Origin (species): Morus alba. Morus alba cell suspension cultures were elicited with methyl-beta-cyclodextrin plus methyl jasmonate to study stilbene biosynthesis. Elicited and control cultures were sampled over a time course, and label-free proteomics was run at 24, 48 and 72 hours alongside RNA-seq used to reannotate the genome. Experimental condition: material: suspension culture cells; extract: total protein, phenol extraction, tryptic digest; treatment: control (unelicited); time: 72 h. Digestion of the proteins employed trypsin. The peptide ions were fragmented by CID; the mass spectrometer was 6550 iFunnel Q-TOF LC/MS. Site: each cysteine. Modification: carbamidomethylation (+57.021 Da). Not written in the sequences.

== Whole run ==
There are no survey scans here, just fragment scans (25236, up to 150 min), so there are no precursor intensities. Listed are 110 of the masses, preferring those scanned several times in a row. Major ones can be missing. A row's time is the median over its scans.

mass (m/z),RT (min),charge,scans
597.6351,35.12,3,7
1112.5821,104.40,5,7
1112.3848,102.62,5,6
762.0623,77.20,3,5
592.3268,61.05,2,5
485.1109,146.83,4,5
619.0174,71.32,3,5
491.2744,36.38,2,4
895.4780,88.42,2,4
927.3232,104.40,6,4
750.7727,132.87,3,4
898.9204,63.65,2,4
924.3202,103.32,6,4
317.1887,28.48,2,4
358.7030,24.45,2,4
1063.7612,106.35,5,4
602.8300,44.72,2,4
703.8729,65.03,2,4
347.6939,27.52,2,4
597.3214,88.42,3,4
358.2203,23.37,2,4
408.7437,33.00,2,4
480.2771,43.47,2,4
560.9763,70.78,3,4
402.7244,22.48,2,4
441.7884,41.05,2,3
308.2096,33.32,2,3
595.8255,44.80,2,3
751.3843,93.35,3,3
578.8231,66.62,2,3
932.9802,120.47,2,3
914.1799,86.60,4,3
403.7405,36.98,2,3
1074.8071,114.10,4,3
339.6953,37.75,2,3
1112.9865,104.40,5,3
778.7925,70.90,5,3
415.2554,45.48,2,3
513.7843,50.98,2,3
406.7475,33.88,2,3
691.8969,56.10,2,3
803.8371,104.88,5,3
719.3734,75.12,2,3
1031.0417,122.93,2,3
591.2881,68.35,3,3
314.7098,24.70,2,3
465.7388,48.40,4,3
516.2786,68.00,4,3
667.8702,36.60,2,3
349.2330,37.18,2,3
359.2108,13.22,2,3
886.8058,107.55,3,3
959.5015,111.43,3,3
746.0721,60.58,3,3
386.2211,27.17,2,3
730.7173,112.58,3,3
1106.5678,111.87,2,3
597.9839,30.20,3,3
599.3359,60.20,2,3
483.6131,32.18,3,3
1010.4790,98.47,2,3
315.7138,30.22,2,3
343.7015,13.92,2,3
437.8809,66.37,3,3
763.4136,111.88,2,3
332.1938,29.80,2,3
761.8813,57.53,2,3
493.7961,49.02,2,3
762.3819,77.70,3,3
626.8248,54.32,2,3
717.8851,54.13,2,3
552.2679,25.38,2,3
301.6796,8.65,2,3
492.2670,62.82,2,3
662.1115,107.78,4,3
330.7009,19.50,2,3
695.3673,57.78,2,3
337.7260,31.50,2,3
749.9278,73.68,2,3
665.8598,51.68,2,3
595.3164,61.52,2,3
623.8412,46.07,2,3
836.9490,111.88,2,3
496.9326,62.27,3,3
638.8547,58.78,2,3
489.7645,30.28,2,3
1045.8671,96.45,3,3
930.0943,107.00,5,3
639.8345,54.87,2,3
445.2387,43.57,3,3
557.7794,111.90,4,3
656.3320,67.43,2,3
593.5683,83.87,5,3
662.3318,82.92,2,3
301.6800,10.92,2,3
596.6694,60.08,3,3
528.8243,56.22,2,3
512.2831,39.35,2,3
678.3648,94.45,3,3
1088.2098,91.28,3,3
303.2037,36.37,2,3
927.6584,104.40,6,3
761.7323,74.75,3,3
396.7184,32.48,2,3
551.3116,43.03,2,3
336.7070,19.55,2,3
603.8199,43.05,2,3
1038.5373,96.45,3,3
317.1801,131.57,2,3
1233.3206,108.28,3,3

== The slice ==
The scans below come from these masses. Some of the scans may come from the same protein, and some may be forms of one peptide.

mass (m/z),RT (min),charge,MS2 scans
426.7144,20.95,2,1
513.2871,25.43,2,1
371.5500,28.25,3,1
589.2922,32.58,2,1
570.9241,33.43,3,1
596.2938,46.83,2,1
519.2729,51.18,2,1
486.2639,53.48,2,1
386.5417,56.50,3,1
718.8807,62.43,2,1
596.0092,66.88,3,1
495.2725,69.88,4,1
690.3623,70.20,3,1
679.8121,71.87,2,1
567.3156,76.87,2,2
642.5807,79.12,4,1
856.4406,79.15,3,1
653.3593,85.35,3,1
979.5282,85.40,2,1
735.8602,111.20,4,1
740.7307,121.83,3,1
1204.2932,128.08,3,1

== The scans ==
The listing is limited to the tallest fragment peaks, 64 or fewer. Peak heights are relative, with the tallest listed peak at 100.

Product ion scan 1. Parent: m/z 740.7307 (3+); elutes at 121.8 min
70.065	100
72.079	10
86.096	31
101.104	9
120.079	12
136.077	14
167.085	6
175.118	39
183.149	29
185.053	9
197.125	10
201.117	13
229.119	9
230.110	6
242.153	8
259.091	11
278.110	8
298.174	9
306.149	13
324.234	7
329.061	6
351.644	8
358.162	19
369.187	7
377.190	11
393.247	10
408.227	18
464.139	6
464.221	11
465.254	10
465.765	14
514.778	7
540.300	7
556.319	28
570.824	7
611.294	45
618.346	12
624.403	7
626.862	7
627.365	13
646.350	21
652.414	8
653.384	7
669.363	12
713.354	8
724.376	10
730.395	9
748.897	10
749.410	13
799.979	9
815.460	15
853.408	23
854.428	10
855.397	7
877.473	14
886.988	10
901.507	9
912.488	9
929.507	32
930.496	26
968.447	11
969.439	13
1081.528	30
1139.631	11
Peak identities: 175.118 is y1, 377.190 is y3, 464.221 is y4, 611.294 is y5, 306.149 is y5^2+, 724.376 is y6, 853.408 is y7, 968.447 is y8, 1081.528 is y9, 646.350 is y11^2+, 912.488 is y16^2+, 197.125 is b2, 298.174 is b3, 652.414 is b7, 815.460 is b8, 929.507 is b9, 1139.631 is b11, 624.403 is a7, 901.507 is a9, 229.119 is int ID, 278.110 is int YN, 70.065 is Imm-P, 72.079 is Imm-V, 86.096 is Imm-L/I, 120.079 is Imm-F, 136.077 is Imm-Y
Possible sequences:
- VPTVGVVYNPIIDELFSAMR (prob. 0.99)

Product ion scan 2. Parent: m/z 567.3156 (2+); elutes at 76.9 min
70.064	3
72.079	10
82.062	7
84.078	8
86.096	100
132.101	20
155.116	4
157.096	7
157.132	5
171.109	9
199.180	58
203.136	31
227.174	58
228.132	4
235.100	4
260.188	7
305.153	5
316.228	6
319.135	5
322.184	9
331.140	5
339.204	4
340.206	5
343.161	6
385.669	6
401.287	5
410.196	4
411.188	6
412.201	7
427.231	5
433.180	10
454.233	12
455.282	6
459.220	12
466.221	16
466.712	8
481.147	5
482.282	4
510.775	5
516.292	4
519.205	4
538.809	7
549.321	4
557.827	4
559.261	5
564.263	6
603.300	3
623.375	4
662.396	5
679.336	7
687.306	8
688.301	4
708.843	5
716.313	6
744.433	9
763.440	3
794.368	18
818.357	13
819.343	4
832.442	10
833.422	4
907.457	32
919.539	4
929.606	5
Peak identities: 322.184 is y2, 679.336 is y5, 794.368 is y6, 907.457 is y7, 454.233 is y7^2+, 510.775 is y8^2+, 227.174 is b2, 455.282 is b4, 199.180 is a2, 86.096 is Imm-L/I
Possible sequences:
- LILDIEDFR (prob. 0.98)

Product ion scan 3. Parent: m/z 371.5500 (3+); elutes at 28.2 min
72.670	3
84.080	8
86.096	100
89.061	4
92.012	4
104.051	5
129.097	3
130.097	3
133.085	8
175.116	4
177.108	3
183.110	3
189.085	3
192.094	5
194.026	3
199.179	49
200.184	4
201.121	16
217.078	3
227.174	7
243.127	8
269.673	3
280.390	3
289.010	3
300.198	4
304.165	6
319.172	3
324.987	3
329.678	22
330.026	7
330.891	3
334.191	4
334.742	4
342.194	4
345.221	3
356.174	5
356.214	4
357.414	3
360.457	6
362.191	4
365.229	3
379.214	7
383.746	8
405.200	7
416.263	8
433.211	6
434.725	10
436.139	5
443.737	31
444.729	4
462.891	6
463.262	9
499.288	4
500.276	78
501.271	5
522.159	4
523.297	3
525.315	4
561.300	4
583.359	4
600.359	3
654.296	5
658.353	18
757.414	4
Peak identities: 175.116 is y1, 304.165 is y2, 433.211 is y3, 561.300 is y4, 658.353 is y5, 329.678 is y5^2+, 757.414 is y6, 379.214 is y6^2+, 443.737 is y7^2+, 500.276 is y8^2+, 227.174 is b2, 356.214 is b3, 434.725 is y7-18^2+, 199.179 is a2, 84.080 is Imm-K-17, 86.096 is Imm-L/I, 200.184 is a2 iso1
Possible sequences:
- ILEVPKEER (prob. 0.99)

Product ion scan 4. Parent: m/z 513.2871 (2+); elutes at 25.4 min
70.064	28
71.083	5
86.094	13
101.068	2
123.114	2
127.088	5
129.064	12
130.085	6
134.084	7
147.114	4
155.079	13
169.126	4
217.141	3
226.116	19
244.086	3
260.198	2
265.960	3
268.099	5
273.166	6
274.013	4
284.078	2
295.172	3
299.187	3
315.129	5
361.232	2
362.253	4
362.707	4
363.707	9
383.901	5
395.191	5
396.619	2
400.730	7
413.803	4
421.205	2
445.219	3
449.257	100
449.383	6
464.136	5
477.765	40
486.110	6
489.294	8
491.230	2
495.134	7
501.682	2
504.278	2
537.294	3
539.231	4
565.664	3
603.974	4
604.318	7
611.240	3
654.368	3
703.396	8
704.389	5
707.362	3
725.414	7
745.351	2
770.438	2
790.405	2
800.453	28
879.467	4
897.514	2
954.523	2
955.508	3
Peak identities: 147.114 is y1, 260.198 is y2, 489.294 is y4, 604.318 is y5, 703.396 is y6, 800.453 is y7, 400.730 is y7^2+, 897.514 is y8, 449.257 is y8^2+, 954.523 is y9, 477.765 is y9^2+, 129.064 is b2, 226.116 is b3, 879.467 is b9, 130.085 is y1-17, 504.278 is p-18^2+, 70.064 is Imm-P, 86.094 is Imm-L/I
Possible sequences:
- AGPPVDQTIK (prob. 0.99)

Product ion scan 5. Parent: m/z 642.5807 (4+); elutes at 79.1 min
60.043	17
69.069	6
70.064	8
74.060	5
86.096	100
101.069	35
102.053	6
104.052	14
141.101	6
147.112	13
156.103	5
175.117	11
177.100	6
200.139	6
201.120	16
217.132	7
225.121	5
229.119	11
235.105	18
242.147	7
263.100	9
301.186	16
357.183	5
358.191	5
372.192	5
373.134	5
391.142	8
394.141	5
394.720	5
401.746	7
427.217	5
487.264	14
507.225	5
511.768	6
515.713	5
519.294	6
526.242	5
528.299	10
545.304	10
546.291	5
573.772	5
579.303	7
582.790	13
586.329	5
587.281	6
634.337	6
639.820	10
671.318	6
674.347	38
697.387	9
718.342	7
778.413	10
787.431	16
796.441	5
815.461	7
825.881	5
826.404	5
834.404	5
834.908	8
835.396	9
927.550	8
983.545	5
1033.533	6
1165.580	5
Peak identities: 175.117 is y1, 545.304 is y4, 674.347 is y5, 787.431 is y6, 242.147 is b2, 1033.533 is b9, 582.790 is b10^2+, 834.404 is b15^2+, 225.121 is b2-17, 825.881 is b15-17^2+, 427.217 is int PVTE, 70.064 is Imm-P, 74.060 is Imm-T, 86.096 is Imm-L/I, 101.069 is Imm-Q, 104.052 is Imm-M, 834.908 is b15^2+ iso1
Possible sequences:
- IQVEHPVTEMISSTDLIEEQIR (prob. 0.90)

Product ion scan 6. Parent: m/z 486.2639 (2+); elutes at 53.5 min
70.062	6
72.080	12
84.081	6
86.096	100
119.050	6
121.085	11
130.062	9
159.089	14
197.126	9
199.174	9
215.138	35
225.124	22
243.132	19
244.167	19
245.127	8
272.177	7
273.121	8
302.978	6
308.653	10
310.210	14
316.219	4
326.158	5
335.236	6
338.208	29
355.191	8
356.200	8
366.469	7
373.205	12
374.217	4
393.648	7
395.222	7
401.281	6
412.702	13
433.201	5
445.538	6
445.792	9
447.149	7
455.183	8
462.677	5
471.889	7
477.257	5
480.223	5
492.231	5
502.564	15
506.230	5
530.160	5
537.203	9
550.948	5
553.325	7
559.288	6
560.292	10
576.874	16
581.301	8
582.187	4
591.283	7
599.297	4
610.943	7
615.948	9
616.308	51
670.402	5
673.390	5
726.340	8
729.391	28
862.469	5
Peak identities: 244.167 is y2, 373.205 is y3, 559.288 is y4, 616.308 is y5, 308.653 is y5^2+, 729.391 is y6, 243.132 is b2, 355.191 is y3-18, 356.200 is y6-18^2+, 225.124 is b2-18, 338.208 is b3-18, 395.222 is b4-18, 581.301 is b5-18, 215.138 is a2, 477.257 is p-18^2+, 70.062 is Imm-P, 84.081 is Imm-K-17, 86.096 is Imm-L/I, 159.089 is Imm-W
Possible sequences:
- ELLGWEPK (prob. 0.98)

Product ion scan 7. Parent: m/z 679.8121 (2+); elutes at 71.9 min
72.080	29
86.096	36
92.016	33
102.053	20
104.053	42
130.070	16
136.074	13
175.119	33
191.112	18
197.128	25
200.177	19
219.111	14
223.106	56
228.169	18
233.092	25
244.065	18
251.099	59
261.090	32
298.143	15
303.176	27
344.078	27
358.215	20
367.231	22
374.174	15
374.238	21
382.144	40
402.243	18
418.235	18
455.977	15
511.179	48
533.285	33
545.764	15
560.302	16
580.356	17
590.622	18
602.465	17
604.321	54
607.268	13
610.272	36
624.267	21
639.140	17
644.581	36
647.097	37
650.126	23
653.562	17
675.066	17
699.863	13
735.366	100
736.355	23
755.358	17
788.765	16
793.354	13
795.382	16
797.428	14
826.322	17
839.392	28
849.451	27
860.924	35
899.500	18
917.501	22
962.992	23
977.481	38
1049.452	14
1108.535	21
Peak identities: 175.119 is y1, 303.176 is y2, 402.243 is y3, 533.285 is y4, 604.321 is y5, 735.366 is y6, 977.481 is y8, 1108.535 is y9, 251.099 is b2, 382.144 is b3, 511.179 is b4, 624.267 is b5, 545.764 is y9-18^2+, 233.092 is b2-18, 223.106 is a2, 261.090 is int ME, 374.174 is int MEI, 72.080 is Imm-V, 86.096 is Imm-L/I, 102.053 is Imm-E, 104.053 is Imm-M, 136.074 is Imm-Y
Possible sequences:
- SYMEIMAMVQR (prob. 0.90)

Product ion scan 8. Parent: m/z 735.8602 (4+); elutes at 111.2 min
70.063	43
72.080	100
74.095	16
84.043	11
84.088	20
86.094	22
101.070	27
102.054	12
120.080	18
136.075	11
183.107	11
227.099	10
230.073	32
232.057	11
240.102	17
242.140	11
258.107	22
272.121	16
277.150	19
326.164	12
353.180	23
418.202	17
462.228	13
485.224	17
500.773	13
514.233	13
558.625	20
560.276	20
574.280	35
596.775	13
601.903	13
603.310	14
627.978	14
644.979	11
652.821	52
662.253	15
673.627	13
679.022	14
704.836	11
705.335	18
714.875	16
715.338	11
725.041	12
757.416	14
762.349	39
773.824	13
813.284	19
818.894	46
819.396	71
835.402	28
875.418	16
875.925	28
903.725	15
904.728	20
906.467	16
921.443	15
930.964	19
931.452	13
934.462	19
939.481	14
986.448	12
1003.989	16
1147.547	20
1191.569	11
Peak identities: 514.233 is y4, 921.443 is y7, 1147.547 is y9, 574.280 is y9^2+, 704.836 is y11^2+, 762.349 is y12^2+, 818.894 is y13^2+, 875.418 is y14^2+, 939.481 is y15^2+, 1003.989 is y16^2+, 835.402 is b8, 418.202 is b8^2+, 934.462 is b9, 1191.569 is b11, 652.821 is b12^2+, 930.964 is y15-17^2+, 906.467 is a9, 258.107 is int EQ, 70.063 is Imm-P, 72.080 is Imm-V, 86.094 is Imm-L/I, 101.070 is Imm-Q, 102.054 is Imm-E, 120.080 is Imm-F, 705.335 is y11^2+ iso1, 819.396 is y13^2+ iso1, 875.925 is y14^2+ iso1
Possible sequences:
- LGHPLDDSVEQLLDNFPEFFISHDR (prob. 0.90)

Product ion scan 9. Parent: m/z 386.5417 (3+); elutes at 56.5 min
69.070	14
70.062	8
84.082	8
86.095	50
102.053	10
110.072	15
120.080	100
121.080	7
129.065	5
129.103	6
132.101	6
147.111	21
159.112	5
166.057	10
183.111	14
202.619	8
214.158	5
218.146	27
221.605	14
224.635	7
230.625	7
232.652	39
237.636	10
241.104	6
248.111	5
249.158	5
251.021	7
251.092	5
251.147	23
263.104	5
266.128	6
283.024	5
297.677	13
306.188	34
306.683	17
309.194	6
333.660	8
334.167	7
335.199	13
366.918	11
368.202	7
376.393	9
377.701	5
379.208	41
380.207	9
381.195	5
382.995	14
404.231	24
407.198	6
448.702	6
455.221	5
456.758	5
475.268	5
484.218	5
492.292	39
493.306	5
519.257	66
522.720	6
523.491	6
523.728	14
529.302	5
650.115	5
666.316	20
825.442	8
Peak identities: 147.111 is y1, 218.146 is y2, 404.231 is y3, 202.619 is y3^2+, 519.257 is y4, 666.316 is y5, 333.660 is y5^2+, 251.147 is b2, 379.208 is b3, 492.292 is b4, 377.701 is b6^2+, 129.103 is y1-18, 381.195 is y6-18^2+, 475.268 is b4-17, 263.104 is int FD, 84.082 is Imm-K-17, 86.095 is Imm-L/I, 110.072 is Imm-H, 120.080 is Imm-F
Possible sequences:
- IHQLFDWAK (prob. 0.50)
- IHQIFDWAK (prob. 0.50)

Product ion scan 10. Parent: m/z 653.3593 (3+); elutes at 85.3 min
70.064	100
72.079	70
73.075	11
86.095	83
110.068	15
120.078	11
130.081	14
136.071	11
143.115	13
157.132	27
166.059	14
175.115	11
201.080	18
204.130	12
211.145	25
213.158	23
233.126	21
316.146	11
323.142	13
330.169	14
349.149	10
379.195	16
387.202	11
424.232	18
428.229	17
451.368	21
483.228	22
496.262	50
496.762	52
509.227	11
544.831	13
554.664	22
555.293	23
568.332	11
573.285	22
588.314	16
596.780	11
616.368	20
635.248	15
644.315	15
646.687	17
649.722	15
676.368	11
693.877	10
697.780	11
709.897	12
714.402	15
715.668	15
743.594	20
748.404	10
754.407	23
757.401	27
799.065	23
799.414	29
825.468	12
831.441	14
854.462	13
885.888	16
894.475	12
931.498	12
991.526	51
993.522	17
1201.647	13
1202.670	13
Peak identities: 175.115 is y1, 616.368 is y6, 894.475 is y8, 991.526 is y9, 496.262 is y9^2+, 1201.647 is y11, 644.315 is b7, 757.401 is b8, 854.462 is b9, 157.132 is a2, 316.146 is int SEV, 70.064 is Imm-P, 72.079 is Imm-V, 86.095 is Imm-L/I, 496.762 is y9^2+ iso1
Possible sequences:
- ALSEVSGIPLPYDSLGAIR (prob. 0.90)

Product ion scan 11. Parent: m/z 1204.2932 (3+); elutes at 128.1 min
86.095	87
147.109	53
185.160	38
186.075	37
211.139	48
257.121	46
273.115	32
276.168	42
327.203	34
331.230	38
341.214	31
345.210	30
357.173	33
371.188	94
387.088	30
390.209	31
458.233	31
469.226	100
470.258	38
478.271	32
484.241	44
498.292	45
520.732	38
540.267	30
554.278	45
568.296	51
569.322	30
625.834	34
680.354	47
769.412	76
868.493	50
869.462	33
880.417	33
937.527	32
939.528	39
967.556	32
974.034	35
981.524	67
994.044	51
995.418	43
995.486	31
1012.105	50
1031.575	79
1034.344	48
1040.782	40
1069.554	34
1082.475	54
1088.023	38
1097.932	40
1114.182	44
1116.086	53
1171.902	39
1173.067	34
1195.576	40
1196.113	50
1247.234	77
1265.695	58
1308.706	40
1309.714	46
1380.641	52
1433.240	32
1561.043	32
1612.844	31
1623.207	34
Peak identities: 147.109 is y1, 331.230 is y3, 680.354 is y6, 880.417 is y8, 1082.475 is y10, 1195.576 is y11, 1380.641 is y13, 1088.023 is y21^2+, 371.188 is b4, 470.258 is b5, 569.322 is b6, 769.412 is b8, 868.493 is b9, 967.556 is b10, 1308.706 is b13, 994.044 is b19-17^2+, 257.121 is int AGQ, 327.203 is int VGVA, 341.214 is int AVVA, 469.226 is int PEEI, 568.296 is int PEEIV, 86.095 is Imm-L/I, 1309.714 is b13 iso1
Possible sequences:
- DALAVVAEVVNQVKPEEIVGVAGQLSDAESMMALK (prob. 0.90)

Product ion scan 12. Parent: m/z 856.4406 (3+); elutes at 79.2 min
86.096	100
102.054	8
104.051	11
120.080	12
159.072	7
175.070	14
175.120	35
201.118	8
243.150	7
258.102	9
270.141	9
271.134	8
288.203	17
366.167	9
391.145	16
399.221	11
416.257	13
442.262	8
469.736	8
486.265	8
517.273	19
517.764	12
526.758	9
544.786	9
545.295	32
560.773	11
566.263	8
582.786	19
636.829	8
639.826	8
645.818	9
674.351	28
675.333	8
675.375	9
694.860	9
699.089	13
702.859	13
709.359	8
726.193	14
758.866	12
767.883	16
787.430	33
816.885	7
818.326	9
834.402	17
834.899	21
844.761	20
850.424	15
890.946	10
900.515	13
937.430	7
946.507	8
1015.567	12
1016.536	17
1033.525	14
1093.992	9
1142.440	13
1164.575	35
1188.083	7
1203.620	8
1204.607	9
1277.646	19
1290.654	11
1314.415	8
The same neutral mass as scan 5, at another charge and at about the same time. Recurring here: that scan's b9, b10^2+, b15^2+, y1, y4, y5 and y6.
Peak identities: 175.120 is y1, 288.203 is y2, 416.257 is y3, 545.295 is y4, 674.351 is y5, 787.430 is y6, 900.515 is y7, 1203.620 is y10, 1290.654 is y11, 645.818 is y11^2+, 767.883 is y13^2+, 1033.525 is b9, 517.273 is b9^2+, 1164.575 is b10, 582.786 is b10^2+, 1277.646 is b11, 834.402 is b15^2+, 890.946 is b16^2+, 636.829 is y11-18^2+, 1188.083 is b21-18^2+, 850.424 is p-18^3+, 175.070 is int SS, 391.145 is int SSTD, 86.096 is Imm-L/I, 102.054 is Imm-E, 104.051 is Imm-M, 834.899 is b15^2+ iso1
Possible sequences:
- IQVEHPVTEMISSTDLIEEQIR (prob. 0.99)

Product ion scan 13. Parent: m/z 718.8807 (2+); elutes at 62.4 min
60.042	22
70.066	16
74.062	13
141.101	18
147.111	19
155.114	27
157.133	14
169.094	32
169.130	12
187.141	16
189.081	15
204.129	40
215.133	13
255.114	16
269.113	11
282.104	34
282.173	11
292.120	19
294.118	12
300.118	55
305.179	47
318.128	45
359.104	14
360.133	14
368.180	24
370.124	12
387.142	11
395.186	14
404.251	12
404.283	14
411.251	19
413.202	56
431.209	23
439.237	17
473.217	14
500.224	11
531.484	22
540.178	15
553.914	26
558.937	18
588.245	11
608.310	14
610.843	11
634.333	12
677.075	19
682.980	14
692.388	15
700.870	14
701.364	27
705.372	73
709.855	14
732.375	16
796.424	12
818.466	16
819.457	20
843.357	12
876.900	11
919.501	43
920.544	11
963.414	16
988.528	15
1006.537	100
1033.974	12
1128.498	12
Peak identities: 147.111 is y1, 204.129 is y2, 305.179 is y3, 404.251 is y4, 634.333 is y6, 705.372 is y7, 818.466 is y8, 919.501 is y9, 1006.537 is y10, 610.843 is y12^2+, 318.128 is b3, 431.209 is b4, 732.375 is b7, 988.528 is y10-18, 300.118 is b3-18, 413.202 is b4-18, 500.224 is b5-18, 709.855 is p-18^2+
Possible sequences:
- DTTISTLATEVTGK (prob. 0.99)

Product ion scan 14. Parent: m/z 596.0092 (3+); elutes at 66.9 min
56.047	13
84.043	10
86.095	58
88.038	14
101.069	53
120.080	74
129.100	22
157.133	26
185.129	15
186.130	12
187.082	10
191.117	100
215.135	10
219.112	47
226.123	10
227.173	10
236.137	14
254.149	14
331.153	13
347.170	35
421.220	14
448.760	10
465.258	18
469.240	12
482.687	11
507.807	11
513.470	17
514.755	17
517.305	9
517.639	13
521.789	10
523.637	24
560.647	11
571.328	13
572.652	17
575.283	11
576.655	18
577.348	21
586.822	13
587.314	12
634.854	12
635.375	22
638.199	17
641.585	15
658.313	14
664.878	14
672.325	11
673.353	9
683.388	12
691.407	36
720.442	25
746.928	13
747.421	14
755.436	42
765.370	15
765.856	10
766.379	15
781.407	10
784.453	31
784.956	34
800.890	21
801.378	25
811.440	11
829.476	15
Peak identities: no ion series assigned
Possible sequences: unknown

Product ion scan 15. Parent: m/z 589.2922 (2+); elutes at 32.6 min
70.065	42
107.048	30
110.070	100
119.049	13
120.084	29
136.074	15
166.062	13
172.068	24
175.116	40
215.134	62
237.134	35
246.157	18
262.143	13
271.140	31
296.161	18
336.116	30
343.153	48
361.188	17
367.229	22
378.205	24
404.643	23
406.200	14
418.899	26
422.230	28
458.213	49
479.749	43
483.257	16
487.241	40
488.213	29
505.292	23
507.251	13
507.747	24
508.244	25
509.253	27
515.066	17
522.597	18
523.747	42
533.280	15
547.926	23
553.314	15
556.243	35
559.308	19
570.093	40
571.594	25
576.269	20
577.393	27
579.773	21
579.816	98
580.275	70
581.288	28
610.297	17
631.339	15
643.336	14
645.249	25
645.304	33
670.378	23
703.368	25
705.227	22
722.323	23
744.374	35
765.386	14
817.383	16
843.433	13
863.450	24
Peak identities: 175.116 is y1, 361.188 is y3, 508.244 is y4, 645.304 is y5, 744.374 is y6, 843.433 is y7, 422.230 is y7^2+, 507.747 is y9^2+, 533.280 is b5, 817.383 is b7, 580.275 is p-18^2+, 271.140 is int GNV, 110.070 is Imm-H, 136.074 is Imm-Y
Possible sequences:
- YGNVVHFGER (prob. 0.99)

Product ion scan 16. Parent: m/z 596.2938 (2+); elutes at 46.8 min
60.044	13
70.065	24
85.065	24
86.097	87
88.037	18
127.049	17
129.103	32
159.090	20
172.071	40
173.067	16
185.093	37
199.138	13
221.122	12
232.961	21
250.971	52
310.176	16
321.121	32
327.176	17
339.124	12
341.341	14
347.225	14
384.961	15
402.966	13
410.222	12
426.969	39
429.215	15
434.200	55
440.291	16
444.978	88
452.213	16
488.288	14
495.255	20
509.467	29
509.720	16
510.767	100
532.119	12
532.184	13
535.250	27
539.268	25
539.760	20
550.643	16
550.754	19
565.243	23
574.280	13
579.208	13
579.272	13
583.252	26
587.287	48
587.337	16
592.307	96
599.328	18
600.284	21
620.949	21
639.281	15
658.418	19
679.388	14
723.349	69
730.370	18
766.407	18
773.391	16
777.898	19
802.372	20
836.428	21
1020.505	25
Peak identities: 495.255 is y5, 592.307 is y6, 723.349 is y7, 836.428 is y8, 1020.505 is y10, 510.767 is y10^2+, 539.268 is y11^2+, 172.071 is b2, 600.284 is b6, 129.103 is y1-18, 339.124 is b4-17, 452.213 is b5-17, 583.252 is b6-17, 587.287 is p-18^2+, 429.215 is int PSLM, 60.044 is Imm-S, 70.065 is Imm-P, 86.097 is Imm-L/I
Possible sequences:
- NGPSLMPGGSFK (prob. 0.99)

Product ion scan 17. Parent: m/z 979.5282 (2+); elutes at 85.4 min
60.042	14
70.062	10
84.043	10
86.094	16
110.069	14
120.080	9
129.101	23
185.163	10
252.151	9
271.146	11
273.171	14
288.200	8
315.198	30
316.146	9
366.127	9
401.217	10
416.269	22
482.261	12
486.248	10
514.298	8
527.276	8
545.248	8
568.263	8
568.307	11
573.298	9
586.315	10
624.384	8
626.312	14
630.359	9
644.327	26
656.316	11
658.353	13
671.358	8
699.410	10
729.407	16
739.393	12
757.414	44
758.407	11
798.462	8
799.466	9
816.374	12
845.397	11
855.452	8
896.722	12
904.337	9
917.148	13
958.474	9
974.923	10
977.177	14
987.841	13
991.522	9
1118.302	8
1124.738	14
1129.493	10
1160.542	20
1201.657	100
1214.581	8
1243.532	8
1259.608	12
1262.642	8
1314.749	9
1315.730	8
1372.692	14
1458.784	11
The same neutral mass as scan 10, in a different charge state and at about the same time. Recurring here: that scan's b7, b8, y9 and y11.
Peak identities: 288.200 is y2, 416.269 is y4, 991.522 is y9, 1201.657 is y11, 1314.749 is y12, 1458.784 is y14, 644.327 is b7, 757.414 is b8, 482.261 is b5-18, 626.312 is b7-18, 739.393 is b8-18, 366.127 is int YDS, 86.094 is Imm-L/I
Possible sequences:
- ALSEVSGIPLPYDSLGAIR (prob. 0.90)

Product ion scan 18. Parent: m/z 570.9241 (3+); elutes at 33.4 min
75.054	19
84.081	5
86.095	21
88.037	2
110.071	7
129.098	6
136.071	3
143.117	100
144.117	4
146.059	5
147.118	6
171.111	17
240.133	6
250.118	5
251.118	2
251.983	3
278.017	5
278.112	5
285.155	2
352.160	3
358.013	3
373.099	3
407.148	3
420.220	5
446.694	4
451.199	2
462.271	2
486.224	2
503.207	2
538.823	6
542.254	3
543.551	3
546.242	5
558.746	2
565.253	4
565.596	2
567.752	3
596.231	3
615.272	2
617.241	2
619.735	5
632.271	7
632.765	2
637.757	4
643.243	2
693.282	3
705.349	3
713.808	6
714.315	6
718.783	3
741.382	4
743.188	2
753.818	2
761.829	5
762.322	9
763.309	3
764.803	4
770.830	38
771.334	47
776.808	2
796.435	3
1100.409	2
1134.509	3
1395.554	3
Peak identities: no ion series assigned
Possible sequences: unassigned

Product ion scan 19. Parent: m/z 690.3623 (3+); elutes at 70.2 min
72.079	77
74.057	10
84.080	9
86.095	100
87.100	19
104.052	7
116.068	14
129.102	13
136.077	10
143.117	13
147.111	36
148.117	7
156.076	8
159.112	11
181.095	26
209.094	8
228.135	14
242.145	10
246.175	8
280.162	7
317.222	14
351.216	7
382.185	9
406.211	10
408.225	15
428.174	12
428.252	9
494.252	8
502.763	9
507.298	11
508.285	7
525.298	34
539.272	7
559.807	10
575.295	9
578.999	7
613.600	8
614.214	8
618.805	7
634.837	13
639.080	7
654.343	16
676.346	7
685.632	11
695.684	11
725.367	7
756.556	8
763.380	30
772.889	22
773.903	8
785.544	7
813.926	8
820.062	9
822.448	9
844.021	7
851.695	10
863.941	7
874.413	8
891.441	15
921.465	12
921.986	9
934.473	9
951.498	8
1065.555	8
Peak identities: 147.111 is y1, 246.175 is y2, 317.222 is y3, 159.112 is y3^2+, 575.295 is y5, 676.346 is y6, 763.380 is y7, 382.185 is y7^2+, 891.441 is y8, 502.763 is y9^2+, 772.889 is y15^2+, 921.465 is y18^2+, 228.135 is b3, 525.298 is b6, 1065.555 is b12, 129.102 is y1-18, 428.252 is y4-18, 874.413 is y8-17, 494.252 is y9-17^2+, 813.926 is y16-17^2+, 863.941 is y17-18^2+, 408.225 is b5-18, 507.298 is b6-18, 934.473 is b11-18, 428.174 is int PGSEG, 72.079 is Imm-V, 84.080 is Imm-K-17, 86.095 is Imm-L/I, 87.100 is Imm-L/I iso1
Possible sequences:
- AGVPTVPGSEGLLQSTEEAVK (prob. 0.90)

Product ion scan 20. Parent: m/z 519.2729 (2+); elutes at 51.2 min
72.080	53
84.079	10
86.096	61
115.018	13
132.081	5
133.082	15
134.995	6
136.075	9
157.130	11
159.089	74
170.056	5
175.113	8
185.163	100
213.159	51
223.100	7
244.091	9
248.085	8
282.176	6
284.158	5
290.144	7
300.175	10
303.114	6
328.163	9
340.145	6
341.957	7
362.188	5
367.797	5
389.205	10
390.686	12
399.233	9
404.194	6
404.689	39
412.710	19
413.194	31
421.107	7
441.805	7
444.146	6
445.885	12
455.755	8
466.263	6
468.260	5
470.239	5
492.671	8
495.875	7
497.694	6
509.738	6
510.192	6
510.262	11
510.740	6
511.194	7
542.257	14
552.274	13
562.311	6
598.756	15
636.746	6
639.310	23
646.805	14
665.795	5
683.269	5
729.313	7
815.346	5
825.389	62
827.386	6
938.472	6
Peak identities: 290.144 is y2, 389.205 is y3, 552.274 is y4, 639.310 is y5, 825.389 is y6, 413.194 is y6^2+, 938.472 is y7, 213.159 is b2, 399.233 is b3, 404.194 is y6-18^2+, 404.689 is y6-17^2+, 468.260 is b4-18, 185.163 is a2, 510.262 is p-18^2+, 72.080 is Imm-V, 86.096 is Imm-L/I, 136.075 is Imm-Y, 159.089 is Imm-W
Possible sequences:
- VIWSYVDR (prob. 0.98)

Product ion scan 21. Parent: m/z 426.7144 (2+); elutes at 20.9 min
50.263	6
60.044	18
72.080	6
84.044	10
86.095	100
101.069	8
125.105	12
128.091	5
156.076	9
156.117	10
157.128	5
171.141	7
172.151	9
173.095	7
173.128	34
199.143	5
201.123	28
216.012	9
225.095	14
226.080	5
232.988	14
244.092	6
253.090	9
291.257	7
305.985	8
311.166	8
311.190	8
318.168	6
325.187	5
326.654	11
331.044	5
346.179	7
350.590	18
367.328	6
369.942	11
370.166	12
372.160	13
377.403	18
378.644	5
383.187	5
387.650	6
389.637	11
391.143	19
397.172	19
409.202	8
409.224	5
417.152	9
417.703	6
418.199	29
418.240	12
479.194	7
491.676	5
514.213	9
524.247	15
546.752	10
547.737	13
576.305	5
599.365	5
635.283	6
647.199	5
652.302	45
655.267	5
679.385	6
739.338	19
Peak identities: 409.224 is y3, 524.247 is y4, 652.302 is y5, 326.654 is y5^2+, 739.338 is y6, 370.166 is y6^2+, 201.123 is b2, 635.283 is y5-17, 311.166 is b3-18, 514.213 is b5-17, 173.128 is a2, 417.703 is p-18^2+, 418.199 is p-17^2+, 244.092 is int QD, 60.044 is Imm-S, 84.044 is Imm-Q-17, 86.095 is Imm-L/I
Possible sequences:
- LSQDSFR (prob. 0.90)

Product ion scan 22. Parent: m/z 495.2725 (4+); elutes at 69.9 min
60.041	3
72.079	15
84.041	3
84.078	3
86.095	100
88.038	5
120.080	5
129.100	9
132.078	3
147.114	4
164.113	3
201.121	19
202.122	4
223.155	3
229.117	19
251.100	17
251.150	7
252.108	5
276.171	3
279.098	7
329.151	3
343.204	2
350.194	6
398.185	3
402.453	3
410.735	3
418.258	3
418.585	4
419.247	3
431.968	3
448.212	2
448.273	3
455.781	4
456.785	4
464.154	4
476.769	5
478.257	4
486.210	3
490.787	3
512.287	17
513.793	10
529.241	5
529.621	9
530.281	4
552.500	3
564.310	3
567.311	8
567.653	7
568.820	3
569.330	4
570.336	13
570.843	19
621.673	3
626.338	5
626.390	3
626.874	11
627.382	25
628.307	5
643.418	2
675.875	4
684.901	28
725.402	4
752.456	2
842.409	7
Peak identities: 147.114 is y1, 643.418 is y6, 419.247 is y8^2+, 476.769 is y9^2+, 512.287 is y10^2+, 568.820 is y11^2+, 626.338 is y12^2+, 675.875 is y13^2+, 725.402 is y14^2+, 529.621 is y15^3+, 567.311 is y16^3+, 621.673 is y17^3+, 279.098 is b2, 529.241 is b4, 628.307 is b5, 842.409 is b7, 478.257 is b8^2+, 626.390 is y6-17, 410.735 is y8-17^2+, 88.038 is a1, 251.100 is a2, 201.121 is int DL-28, 223.155 is int IH-28, 229.117 is int DL, 251.150 is int IH, 72.079 is Imm-V, 86.095 is Imm-L/I
Possible sequences:
- DYIHVVDLADGHIAALQK (prob. 0.90)

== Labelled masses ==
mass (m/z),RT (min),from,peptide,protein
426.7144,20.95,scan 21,LSQDSFR,NADH dehydrogenase [ubiquinone] iron-sulfur protein 1 (W9RU22)
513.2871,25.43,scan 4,AGPPVDQTIK,"6-phosphogluconate dehydrogenase, decarboxylating (W9QZ41)"
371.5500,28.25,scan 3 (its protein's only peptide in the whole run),ILEVPKEER,Uncharacterized protein (W9S8E7) (rests on one peptide)
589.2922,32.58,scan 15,YGNVVHFGER,Biotin carboxylase (W9RVM8)
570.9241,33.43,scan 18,unknown,-
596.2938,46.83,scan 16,NGPSLMPGGSFK,"6-phosphogluconate dehydrogenase, decarboxylating (W9QZ41)"
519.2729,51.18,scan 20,VIWSYVDR,a variant or close relative of ATPase family AAA domain-containing protein 3 (W9RLP8)
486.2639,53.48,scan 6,ELLGWEPK,UDP-glucuronate decarboxylase (W9R8F1)
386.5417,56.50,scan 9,IHQLFDWAK (I or L uncertain),ATPase family AAA domain-containing protein 3 (W9RLP8)
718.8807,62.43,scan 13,DTTISTLATEVTGK,Putative 26S proteasome non-ATPase regulatory subunit 7 (W9R630)
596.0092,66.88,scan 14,unknown,-
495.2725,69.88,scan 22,DYIHVVDLADGHIAALQK,UDP-glucose 4-epimerase (W9RMQ8)
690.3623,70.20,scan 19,AGVPTVPGSEGLLQSTEEAVK,Biotin carboxylase (W9RVM8)
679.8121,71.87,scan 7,SYMEIMAMVQR,Peroxisomal membrane protein PEX14 (W9RQB1)
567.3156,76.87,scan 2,LILDIEDFR,Biotin carboxylase (W9RVM8)
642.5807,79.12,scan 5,IQVEHPVTEMISSTDLIEEQIR,Biotin carboxylase (W9RVM8)
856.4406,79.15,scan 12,IQVEHPVTEMISSTDLIEEQIR,Biotin carboxylase (W9RVM8)
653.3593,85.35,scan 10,ALSEVSGIPLPYDSLGAIR,NADH dehydrogenase [ubiquinone] iron-sulfur protein 1 (W9RU22)
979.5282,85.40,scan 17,ALSEVSGIPLPYDSLGAIR,NADH dehydrogenase [ubiquinone] iron-sulfur protein 1 (W9RU22)
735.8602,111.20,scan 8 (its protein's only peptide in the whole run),LGHPLDDSVEQLLDNFPEFFISHDR,Uncharacterized protein (W9SAX9) (rests on one peptide)
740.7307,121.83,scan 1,VPTVGVVYNPIIDELFSAMR,Inositol-1-monophosphatase (W9RJH3)
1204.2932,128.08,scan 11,DALAVVAEVVNQVKPEEIVGVAGQLSDAESMMALK,NADH dehydrogenase [ubiquinone] iron-sulfur protein 1 (W9RU22)

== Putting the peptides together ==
- Scans 2, 5, 12, 15 and 19: 4 peptides of Biotin carboxylase (L484_008219, W9RVM8, Morus notabilis). These scans cover residues 192-212, 284-293, 359-380 and 490-498 of its 534 residues.
- Scans 4 and 16: 2 peptides of 6-phosphogluconate dehydrogenase, decarboxylating (L484_026532, W9QZ41, Morus notabilis). These scans cover residues 80-89 and 140-151 of its 485 residues.
- Scans 9 and 20: 2 peptides of ATPase family AAA domain-containing protein 3 (L484_014591, W9RLP8, Morus notabilis) or of its close relatives.
- Scans 10, 11, 17 and 21: 3 peptides of NADH dehydrogenase [ubiquinone] iron-sulfur protein 1 (L484_004948, W9RU22, Morus notabilis). These scans cover residues 367-401, 663-681 and 714-720 of its 749 residues.